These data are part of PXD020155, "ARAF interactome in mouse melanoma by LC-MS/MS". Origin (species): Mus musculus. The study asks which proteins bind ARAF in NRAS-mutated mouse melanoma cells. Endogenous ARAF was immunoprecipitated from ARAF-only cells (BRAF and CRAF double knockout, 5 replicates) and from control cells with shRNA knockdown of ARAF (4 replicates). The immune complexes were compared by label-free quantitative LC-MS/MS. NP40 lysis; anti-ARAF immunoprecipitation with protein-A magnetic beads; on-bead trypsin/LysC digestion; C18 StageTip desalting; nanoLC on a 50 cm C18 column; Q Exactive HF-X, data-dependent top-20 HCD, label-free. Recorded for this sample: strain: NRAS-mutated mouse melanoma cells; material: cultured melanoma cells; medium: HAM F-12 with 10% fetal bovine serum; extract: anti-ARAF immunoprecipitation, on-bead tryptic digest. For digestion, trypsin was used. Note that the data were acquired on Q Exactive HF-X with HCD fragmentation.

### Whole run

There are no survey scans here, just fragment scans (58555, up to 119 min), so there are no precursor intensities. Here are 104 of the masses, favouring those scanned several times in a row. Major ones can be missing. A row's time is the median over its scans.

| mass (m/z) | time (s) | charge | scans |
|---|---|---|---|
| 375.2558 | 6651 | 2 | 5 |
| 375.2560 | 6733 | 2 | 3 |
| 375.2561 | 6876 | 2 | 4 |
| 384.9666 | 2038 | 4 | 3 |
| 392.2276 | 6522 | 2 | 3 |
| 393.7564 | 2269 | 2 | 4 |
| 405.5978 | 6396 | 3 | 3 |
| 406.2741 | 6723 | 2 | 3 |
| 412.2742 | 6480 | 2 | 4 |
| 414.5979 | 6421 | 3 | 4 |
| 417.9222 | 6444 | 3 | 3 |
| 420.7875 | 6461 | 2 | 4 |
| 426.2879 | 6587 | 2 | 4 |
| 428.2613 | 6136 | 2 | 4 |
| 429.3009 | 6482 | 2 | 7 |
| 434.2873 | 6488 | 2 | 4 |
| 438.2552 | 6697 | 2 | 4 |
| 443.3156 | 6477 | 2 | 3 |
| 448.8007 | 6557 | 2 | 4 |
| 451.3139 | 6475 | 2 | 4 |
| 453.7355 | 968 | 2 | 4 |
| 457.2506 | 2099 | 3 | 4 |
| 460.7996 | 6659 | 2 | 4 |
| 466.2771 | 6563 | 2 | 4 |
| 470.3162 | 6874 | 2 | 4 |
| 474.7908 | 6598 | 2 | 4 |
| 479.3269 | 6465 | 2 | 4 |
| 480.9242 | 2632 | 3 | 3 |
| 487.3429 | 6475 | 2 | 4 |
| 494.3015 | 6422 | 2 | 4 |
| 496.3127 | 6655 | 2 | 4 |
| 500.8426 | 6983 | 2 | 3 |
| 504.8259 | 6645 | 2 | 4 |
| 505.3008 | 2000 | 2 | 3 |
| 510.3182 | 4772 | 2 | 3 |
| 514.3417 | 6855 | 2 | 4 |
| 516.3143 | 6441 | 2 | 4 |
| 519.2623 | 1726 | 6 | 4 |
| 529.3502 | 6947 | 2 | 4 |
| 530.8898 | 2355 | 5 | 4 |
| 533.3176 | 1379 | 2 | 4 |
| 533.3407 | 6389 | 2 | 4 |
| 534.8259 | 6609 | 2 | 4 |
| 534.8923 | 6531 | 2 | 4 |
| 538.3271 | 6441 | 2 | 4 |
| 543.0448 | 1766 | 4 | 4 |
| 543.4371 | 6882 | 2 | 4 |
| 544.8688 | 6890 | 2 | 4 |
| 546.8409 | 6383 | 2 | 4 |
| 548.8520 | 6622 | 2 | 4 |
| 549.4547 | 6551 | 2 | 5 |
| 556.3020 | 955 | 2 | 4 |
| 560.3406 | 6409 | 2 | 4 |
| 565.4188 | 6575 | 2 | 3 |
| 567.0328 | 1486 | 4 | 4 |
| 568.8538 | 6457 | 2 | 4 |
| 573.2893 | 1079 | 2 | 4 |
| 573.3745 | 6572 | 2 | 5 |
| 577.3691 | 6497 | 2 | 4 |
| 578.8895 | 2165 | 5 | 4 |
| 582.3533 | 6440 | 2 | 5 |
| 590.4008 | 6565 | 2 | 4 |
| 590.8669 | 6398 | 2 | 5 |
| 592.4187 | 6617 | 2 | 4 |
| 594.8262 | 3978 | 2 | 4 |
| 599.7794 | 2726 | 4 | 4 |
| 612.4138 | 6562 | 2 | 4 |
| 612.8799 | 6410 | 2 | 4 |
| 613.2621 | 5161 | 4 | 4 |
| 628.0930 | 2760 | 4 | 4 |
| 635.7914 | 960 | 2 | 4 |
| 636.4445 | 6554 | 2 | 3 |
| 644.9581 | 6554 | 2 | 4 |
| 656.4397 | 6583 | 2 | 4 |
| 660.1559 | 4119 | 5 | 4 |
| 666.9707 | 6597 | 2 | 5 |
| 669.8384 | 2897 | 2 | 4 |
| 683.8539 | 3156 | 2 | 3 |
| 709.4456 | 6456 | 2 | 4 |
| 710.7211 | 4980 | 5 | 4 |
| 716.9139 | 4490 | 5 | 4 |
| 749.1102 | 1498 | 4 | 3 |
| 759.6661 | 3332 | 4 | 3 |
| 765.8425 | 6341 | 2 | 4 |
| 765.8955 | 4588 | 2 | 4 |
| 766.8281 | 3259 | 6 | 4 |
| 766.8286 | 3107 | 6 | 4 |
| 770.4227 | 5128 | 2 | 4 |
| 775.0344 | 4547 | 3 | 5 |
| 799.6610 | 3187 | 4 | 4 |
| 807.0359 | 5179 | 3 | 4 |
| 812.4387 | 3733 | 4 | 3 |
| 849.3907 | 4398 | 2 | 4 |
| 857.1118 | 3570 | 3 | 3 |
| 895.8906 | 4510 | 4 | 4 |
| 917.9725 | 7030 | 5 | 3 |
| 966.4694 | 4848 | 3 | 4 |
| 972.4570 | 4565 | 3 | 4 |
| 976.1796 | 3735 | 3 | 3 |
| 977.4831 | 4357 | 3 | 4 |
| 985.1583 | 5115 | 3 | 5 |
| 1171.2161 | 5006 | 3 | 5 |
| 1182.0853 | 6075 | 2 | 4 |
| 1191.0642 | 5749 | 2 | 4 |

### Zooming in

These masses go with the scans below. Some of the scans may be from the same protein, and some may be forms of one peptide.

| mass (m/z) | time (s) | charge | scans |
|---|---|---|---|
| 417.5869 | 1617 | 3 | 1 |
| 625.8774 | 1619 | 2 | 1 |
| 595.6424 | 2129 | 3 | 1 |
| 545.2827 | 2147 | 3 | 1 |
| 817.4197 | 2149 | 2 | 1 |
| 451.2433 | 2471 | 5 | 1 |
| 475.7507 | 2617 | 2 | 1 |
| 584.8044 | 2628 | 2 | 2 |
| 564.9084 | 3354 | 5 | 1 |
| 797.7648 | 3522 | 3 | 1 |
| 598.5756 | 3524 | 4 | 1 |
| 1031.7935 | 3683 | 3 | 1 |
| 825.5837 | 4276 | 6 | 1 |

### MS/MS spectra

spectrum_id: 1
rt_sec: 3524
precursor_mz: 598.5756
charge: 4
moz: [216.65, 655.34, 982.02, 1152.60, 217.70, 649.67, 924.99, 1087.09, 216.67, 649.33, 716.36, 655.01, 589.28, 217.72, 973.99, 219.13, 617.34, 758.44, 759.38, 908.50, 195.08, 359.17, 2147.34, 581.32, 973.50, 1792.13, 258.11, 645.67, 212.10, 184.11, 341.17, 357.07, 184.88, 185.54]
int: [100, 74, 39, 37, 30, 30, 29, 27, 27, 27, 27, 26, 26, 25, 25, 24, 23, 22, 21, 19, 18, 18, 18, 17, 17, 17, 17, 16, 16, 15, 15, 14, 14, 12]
Matches:
#1 NPFANVHLKPTVTNDRSAPLLS 0.60
Source protein: BAR/IMD domain-containing adapter protein 2 (Baiap2, Q8BKX1), if the peptide is right
Interpreted peaks:
y2 219.13
b2 212.10
b3 359.17
b18^2+ 982.02
b18^3+ 655.01
b20^2+ 1087.09
b2-17 195.08
b18-17^2+ 973.50
a2 184.11
b18-17^2+ iso1 973.99

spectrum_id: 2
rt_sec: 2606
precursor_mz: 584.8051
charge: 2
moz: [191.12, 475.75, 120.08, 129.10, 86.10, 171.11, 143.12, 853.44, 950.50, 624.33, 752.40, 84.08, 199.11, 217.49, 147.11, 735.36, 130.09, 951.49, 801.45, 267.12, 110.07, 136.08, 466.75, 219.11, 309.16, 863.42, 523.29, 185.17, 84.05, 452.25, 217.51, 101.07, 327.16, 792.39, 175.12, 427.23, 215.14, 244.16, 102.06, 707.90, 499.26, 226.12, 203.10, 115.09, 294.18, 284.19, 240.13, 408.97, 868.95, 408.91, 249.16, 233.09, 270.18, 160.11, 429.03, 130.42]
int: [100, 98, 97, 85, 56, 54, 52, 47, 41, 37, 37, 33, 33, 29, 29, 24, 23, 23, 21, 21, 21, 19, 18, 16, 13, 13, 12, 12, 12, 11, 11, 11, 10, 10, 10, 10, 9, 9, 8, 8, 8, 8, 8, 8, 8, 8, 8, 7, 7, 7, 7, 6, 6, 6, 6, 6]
Matches:
#1 AFPTQTAGTFK 0.99
Source protein: BAR/IMD domain-containing adapter protein 2 (Baiap2, Q8BKX1)
Interpreted peaks:
y1 147.11
y2 294.18
y4 452.25
y5 523.29
y6 624.33
y7 752.40
y8 853.44
y8^2+ 427.23
y9 950.50
y9^2+ 475.75
b2 219.11
y1-18 129.10
y1-17 130.09
y7-17 735.36
y9-18^2+ 466.75
a2 191.12
int(PT-28) 171.11
int(PT) 199.11
int(PTQ-18) 309.16
int(PTQ) 327.16
immonium Q-17 84.05
immonium K-17 84.08
immonium Q 101.07
immonium F 120.08

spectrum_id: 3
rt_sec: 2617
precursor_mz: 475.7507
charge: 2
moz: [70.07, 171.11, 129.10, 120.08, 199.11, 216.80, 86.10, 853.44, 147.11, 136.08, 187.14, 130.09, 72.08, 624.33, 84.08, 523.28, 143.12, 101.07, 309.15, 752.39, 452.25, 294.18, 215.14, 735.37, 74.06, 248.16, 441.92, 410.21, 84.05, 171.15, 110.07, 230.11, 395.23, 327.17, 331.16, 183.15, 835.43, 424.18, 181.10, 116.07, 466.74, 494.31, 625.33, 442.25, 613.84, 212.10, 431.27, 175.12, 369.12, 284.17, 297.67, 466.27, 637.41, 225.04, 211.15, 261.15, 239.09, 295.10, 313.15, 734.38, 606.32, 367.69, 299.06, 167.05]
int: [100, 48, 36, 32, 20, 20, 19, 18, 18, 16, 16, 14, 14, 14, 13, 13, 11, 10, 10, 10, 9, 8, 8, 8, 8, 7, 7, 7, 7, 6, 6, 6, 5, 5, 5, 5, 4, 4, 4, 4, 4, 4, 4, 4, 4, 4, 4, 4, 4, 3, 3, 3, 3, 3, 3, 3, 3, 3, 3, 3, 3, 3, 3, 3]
Against scan 2, this peptide measures about 218.11 Da lighter. The peaks in common include that scan's y1, y2, y4, y5, y6, y7 and y8.
Matches:
#1 PTQTAGTFK 0.99
Source protein: BAR/IMD domain-containing adapter protein 2 (Baiap2, Q8BKX1)
Interpreted peaks:
y1 147.11
y2 294.18
y3 395.23
y4 452.25
y5 523.28
y6 624.33
y7 752.39
y8 853.44
b2 199.11
b3 327.17
y1-18 129.10
y1-17 130.09
y6-18 606.32
y7-18 734.38
y7-17 735.37
y7-18^2+ 367.69
y8-18 835.43
b2-18 181.10
b3-18 309.15
b4-18 410.21
a2 171.11
p-18^2+ 466.74
int(TQ-18) 212.10
int(TQ) 230.11
int(TQT-18) 313.15
int(TQT) 331.16
immonium P 70.07
immonium T 74.06
immonium Q-17 84.05
immonium K-17 84.08
immonium Q 101.07
immonium F 120.08

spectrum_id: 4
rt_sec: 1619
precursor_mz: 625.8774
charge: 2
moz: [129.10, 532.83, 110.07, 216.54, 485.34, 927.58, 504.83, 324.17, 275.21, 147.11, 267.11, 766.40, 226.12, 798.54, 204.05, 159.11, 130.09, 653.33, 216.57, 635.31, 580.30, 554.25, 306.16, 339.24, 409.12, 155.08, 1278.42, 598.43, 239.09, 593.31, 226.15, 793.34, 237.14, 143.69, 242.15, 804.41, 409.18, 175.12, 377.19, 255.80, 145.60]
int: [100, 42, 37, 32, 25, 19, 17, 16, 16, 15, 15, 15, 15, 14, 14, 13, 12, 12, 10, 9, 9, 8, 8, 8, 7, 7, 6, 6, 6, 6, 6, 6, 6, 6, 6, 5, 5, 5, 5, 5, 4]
Matches:
#1 SVHETVLPIKK 0.99
Source protein: Methyl-CpG-binding protein 2 (Mecp2, Q9Z2D6)
Interpreted peaks:
y1 147.11
y2 275.21
y4 485.34
y5 598.43
y7 798.54
y8 927.58
y9^2+ 532.83
b3 324.17
b5 554.25
b6 653.33
b7 766.40
y1-18 129.10
y1-17 130.09
b3-18 306.16
b6-18 635.31
a2 159.11
int(VH) 237.14
int(PIK) 339.24
immonium H 110.07

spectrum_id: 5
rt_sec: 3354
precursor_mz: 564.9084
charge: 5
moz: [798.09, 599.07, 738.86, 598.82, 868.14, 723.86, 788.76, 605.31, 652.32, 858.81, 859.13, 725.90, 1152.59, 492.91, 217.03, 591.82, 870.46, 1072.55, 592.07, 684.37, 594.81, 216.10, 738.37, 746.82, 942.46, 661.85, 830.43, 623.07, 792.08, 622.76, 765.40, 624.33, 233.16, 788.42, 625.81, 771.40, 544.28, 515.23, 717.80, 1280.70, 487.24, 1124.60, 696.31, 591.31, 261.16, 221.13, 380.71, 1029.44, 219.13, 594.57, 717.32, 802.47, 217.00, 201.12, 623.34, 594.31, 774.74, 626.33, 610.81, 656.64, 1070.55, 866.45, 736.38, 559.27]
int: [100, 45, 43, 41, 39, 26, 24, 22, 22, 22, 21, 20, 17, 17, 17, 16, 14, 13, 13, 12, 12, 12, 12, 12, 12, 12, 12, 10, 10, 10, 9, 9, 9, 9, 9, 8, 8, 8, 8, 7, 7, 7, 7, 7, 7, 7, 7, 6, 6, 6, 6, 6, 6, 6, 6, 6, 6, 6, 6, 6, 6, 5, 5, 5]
Matches:
#1 SVSRNPFANVHLKPTVTNDRSAPLLS 0.90
Source protein: BAR/IMD domain-containing adapter protein 2 (Baiap2, Q8BKX1)
Interpreted peaks:
y2 219.13
b5 544.28
b7 788.42
b9^2+ 487.24
b10 1072.55
b11^2+ 605.31
b12^2+ 661.85
b13^2+ 725.90
b22^3+ 798.09
b23^3+ 830.43
b24^3+ 868.14
y2-18 201.12
b6-18 623.34
b21-17^2+ 1152.59

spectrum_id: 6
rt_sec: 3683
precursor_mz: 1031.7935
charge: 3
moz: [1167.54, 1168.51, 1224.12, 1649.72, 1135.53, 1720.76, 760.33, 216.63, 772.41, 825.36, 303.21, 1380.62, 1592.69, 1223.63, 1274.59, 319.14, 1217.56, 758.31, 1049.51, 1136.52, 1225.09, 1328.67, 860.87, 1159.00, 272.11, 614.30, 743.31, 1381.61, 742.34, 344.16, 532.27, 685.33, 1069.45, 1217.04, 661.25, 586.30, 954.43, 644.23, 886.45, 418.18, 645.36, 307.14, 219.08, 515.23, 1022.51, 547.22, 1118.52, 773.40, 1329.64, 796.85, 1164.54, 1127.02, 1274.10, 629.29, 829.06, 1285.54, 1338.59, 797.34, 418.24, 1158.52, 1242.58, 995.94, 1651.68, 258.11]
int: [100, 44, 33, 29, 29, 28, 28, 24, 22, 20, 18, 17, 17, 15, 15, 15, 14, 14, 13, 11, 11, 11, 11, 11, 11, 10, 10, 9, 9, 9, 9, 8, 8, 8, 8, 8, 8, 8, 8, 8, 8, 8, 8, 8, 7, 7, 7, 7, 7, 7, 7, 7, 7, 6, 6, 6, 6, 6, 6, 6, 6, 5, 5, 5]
Matches:
#1 MSAQENVPVM[Oxidation]NGVAGPDSEDYNPWADRK 0.99
Source protein: BAR/IMD domain-containing adapter protein 2 (Baiap2, Q8BKX1)
Interpreted peaks:
y2 303.21
y3 418.24
y6 772.41
y7 886.45
y8 1049.51
y9 1164.54
y11 1380.62
y13 1592.69
y13^2+ 796.85
y14 1649.72
y14^2+ 825.36
y15 1720.76
y15^2+ 860.87
y18^2+ 995.94
y19^2+ 1069.45
y21^2+ 1167.54
y22^2+ 1217.04
y23^2+ 1274.10
y24^2+ 1338.59
b2 219.08
b4 418.18
b5 547.22
b6 661.25
b7 760.33
y21-64^2+ 1135.53
y21-18^2+ 1158.52
y21-17^2+ 1159.00
b3-18 272.11
b6-17 644.23
b7-17 743.31
int(QE) 258.11
int(PVM[Oxidation]) 344.16
int(PVM[Oxidation]NG) 515.23
int(PVM[Oxidation]NGV) 614.30
y23^2+ iso1 1274.59

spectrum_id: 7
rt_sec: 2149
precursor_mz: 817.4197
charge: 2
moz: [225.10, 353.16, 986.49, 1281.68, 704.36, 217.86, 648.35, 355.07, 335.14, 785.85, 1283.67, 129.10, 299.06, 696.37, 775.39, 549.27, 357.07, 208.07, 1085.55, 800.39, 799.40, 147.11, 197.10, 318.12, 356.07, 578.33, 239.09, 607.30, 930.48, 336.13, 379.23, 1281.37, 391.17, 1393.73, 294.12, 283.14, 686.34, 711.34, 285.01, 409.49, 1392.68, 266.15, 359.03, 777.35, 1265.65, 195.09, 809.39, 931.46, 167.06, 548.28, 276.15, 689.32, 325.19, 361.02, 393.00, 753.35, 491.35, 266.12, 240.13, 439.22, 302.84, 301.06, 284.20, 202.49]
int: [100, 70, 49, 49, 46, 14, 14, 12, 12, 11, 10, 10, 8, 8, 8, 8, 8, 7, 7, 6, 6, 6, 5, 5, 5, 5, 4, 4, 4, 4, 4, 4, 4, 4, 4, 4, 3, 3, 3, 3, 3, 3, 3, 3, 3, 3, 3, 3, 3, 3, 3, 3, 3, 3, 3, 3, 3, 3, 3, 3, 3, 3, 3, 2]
Matches:
#1 SHQPVVPNAPPAYEK 0.99
Source protein: Melan-A (Mlana, Q2TA50)
Interpreted peaks:
y1 147.11
y2 276.15
y3 439.22
y5 607.30
y6 704.36
y7 775.39
y9 986.49
y10 1085.55
y12 1281.68
b2 225.10
b3 353.16
b5 549.27
b6 648.35
b9 930.48
y1-18 129.10
y6-18 686.34
y13-18^2+ 696.37
b3-18 335.14
b3-17 336.13
a2 197.10
int(HQ) 266.12
int(APP) 266.15
int(PNA) 283.14
int(PNAPPA) 548.28
int(PVVPNA) 578.33

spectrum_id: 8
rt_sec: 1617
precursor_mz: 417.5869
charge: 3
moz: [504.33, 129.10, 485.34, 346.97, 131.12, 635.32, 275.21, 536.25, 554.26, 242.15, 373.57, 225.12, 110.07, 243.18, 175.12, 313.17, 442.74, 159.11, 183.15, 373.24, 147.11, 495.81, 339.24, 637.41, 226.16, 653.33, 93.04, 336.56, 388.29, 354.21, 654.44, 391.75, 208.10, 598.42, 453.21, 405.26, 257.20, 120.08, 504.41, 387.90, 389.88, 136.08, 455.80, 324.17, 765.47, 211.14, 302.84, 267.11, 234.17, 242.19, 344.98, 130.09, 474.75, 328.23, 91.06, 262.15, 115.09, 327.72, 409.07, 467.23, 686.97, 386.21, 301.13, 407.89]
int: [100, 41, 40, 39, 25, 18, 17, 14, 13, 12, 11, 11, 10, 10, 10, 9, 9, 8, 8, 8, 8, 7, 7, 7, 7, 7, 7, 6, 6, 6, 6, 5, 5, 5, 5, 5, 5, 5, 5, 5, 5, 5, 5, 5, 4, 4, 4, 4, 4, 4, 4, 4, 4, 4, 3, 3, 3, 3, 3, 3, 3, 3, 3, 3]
Same neutral mass as scan 4, in a different charge state and at about the same time. Recurring here: scan 4's b3, b5, b6, y1, y2, y4 and y5.
Matches:
#1 SVHETVLPIKK 0.99
Source protein: Methyl-CpG-binding protein 2 (Mecp2, Q9Z2D6)
Interpreted peaks:
y1 147.11
y2 275.21
y3 388.29
y4 485.34
y4^2+ 243.18
y5 598.42
b3 324.17
b4 453.21
b5 554.26
b6 653.33
y1-18 129.10
y1-17 130.09
y2-18 257.20
b5-18 536.25
b6-18 635.32
a2 159.11
int(PIK) 339.24
int(VHET) 467.23
immonium H 110.07

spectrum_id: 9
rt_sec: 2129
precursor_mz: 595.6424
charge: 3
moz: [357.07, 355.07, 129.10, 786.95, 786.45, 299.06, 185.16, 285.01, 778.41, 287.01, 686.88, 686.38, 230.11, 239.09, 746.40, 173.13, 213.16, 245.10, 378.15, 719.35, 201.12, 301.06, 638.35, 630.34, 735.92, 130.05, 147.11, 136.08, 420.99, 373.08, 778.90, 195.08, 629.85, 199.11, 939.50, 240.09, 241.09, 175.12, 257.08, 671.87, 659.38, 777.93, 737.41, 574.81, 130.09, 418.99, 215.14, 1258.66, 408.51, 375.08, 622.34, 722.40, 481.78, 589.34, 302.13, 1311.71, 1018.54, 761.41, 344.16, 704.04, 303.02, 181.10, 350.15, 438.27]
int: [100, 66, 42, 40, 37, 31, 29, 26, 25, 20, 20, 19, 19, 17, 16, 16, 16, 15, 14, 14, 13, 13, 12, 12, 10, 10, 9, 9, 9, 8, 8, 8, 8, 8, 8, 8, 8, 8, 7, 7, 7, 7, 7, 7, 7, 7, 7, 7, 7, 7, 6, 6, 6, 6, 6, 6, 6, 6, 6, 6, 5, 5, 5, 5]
Matches:
#1 TQPM[Oxidation]VATTTTVAEKYK 0.90
Source protein: Methyl-CpG-binding protein 2 (Mecp2, Q9Z2D6)
Interpreted peaks:
y1 147.11
y3 438.27
y5 638.35
y12 1311.71
b2 230.11
y1-18 129.10
y1-17 130.09
immonium Y 136.08

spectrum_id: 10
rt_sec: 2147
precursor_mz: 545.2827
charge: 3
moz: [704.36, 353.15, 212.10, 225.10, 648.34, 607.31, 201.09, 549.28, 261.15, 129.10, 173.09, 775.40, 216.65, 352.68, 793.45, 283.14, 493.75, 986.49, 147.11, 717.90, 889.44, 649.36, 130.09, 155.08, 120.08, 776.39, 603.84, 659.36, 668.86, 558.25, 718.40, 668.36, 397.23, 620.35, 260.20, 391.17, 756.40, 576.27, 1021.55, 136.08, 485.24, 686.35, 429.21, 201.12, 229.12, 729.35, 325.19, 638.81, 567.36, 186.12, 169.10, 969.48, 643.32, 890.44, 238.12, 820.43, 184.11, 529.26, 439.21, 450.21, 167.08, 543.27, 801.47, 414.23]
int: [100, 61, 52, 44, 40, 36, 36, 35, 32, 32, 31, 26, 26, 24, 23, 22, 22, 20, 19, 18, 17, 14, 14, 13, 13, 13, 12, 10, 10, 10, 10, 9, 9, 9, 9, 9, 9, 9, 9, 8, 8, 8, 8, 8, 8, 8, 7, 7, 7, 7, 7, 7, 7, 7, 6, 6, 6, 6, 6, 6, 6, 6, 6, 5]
Same neutral mass as scan 7, at another charge and at about the same time. Shared peaks include that scan's b5, b6, y1, y3, y5, y6, y7 and y9.
Matches:
#1 SHQPVVPNAPPAYEK 0.99
Source protein: Melan-A (Mlana, Q2TA50)
Interpreted peaks:
y1 147.11
y3 439.21
y5 607.31
y6 704.36
y6^2+ 352.68
y7 775.40
y8 889.44
y9 986.49
y9^2+ 493.75
b2 225.10
b3 353.15
b4 450.21
b5 549.28
b6 648.34
y1-18 129.10
y1-17 130.09
y6-18 686.35
y9-17 969.48
y9-17^2+ 485.24
a6 620.35
int(AP) 169.10
int(PN-28) 184.11
int(PN) 212.10
int(PNA) 283.14
int(QPV) 325.19
int(PPAY) 429.21
int(PPAYE) 558.25
immonium Y 136.08

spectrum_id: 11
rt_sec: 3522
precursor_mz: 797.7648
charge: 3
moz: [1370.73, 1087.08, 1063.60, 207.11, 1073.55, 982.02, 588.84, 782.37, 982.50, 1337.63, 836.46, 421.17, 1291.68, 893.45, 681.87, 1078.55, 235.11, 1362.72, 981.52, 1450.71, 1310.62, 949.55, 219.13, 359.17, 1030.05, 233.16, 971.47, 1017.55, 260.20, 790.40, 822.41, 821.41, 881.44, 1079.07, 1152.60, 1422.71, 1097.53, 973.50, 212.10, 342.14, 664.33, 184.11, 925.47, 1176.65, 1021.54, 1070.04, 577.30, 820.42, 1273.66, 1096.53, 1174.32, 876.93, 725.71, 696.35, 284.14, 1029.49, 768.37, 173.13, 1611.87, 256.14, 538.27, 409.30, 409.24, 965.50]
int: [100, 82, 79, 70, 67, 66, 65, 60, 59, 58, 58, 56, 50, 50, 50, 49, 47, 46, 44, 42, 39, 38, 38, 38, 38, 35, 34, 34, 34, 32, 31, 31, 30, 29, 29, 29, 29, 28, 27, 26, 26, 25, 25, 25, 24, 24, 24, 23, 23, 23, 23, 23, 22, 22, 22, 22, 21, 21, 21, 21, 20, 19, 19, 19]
Matches:
#1 NPFANVHLKPTVTNDRSAPLLS 0.90
Source protein: BAR/IMD domain-containing adapter protein 2 (Baiap2, Q8BKX1)
Interpreted peaks:
y2 219.13
y10 1073.55
y12 1273.66
y13 1370.73
b2 212.10
b3 359.17
b8 893.45
b9 1021.54
b18^2+ 982.02
b20^2+ 1087.08
b3-17 342.14
b18-17^2+ 973.50
b20-17^2+ 1078.55
a2 184.11

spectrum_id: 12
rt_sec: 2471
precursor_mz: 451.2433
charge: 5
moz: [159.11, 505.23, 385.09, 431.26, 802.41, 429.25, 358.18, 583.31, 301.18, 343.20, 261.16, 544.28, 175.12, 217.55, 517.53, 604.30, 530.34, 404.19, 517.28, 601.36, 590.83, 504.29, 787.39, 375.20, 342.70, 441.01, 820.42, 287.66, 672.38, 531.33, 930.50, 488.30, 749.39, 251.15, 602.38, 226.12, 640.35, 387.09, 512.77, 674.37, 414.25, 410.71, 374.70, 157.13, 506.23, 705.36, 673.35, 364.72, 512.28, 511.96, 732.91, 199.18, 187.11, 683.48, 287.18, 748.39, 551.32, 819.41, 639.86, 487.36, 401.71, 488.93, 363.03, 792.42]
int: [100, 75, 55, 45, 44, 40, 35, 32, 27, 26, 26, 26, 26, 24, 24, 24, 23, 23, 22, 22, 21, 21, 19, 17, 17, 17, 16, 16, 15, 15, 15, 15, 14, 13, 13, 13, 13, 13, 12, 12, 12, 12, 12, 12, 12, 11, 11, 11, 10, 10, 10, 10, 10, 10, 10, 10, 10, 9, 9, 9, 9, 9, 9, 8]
Matches:
#1 SVSRNPFANVHLKPTVTNDR 0.99
Source protein: BAR/IMD domain-containing adapter protein 2 (Baiap2, Q8BKX1)
Interpreted peaks:
y1 175.12
y3 404.19
y4 505.23
y5 604.30
y6 705.36
y7 802.41
y7^2+ 401.71
y8 930.50
y10^2+ 590.83
y13^2+ 732.91
y13^3+ 488.93
b2 187.11
b5 544.28
a2 159.11
int(SRN) 358.18

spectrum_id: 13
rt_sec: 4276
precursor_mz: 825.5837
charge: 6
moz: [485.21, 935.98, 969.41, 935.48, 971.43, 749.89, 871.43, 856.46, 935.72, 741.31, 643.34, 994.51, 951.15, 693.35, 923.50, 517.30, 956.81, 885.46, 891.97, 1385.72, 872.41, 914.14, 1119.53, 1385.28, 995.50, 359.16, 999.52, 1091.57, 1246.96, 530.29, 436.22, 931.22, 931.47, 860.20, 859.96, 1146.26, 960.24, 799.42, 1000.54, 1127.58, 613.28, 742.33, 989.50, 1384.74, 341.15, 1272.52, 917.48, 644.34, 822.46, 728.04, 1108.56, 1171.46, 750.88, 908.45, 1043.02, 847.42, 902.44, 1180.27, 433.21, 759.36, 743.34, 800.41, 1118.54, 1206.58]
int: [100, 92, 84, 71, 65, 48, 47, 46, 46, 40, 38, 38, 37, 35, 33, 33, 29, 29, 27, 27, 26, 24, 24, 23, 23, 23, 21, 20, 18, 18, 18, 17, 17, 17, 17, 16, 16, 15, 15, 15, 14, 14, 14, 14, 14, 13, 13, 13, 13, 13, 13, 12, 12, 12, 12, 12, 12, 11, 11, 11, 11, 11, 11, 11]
Matches: unknown

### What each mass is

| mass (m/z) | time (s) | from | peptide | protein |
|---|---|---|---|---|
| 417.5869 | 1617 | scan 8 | SVHETVLPIKK | Mecp2 |
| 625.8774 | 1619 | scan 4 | SVHETVLPIKK | Mecp2 |
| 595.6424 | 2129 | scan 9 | TQPM[Oxidation]VATTTTVAEKYK | Mecp2 |
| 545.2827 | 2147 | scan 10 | SHQPVVPNAPPAYEK | Mlana |
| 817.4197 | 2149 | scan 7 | SHQPVVPNAPPAYEK | Mlana |
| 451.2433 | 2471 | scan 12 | SVSRNPFANVHLKPTVTNDR | Baiap2 |
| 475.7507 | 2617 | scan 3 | PTQTAGTFK | Baiap2 |
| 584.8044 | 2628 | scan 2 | AFPTQTAGTFK | Baiap2 |
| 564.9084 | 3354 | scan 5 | SVSRNPFANVHLKPTVTNDRSAPLLS | Baiap2 |
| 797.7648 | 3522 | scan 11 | NPFANVHLKPTVTNDRSAPLLS | Baiap2 |
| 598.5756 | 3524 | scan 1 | NPFANVHLKPTVTNDRSAPLLS (uncertain) | Baiap2, if the peptide is right |
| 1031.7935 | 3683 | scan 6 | MSAQENVPVM[Oxidation]NGVAGPDSEDYNPWADRK | Baiap2 |
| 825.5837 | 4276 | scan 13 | unknown | - |

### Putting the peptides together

- Scans 2, 3, 5, 6, 11 and 12: 6 peptides of BAR/IMD domain-containing adapter protein 2 (Baiap2, Q8BKX1). These scans cover residues 291-318, 478-488 and 510-535 of its 535 residues. Scan 1 may belong here too.
- Scans 4, 8 and 9: 2 peptides of Methyl-CpG-binding protein 2 (Mecp2, Q9Z2D6). These scans cover residues 295-305 and 434-449 of its 484 residues.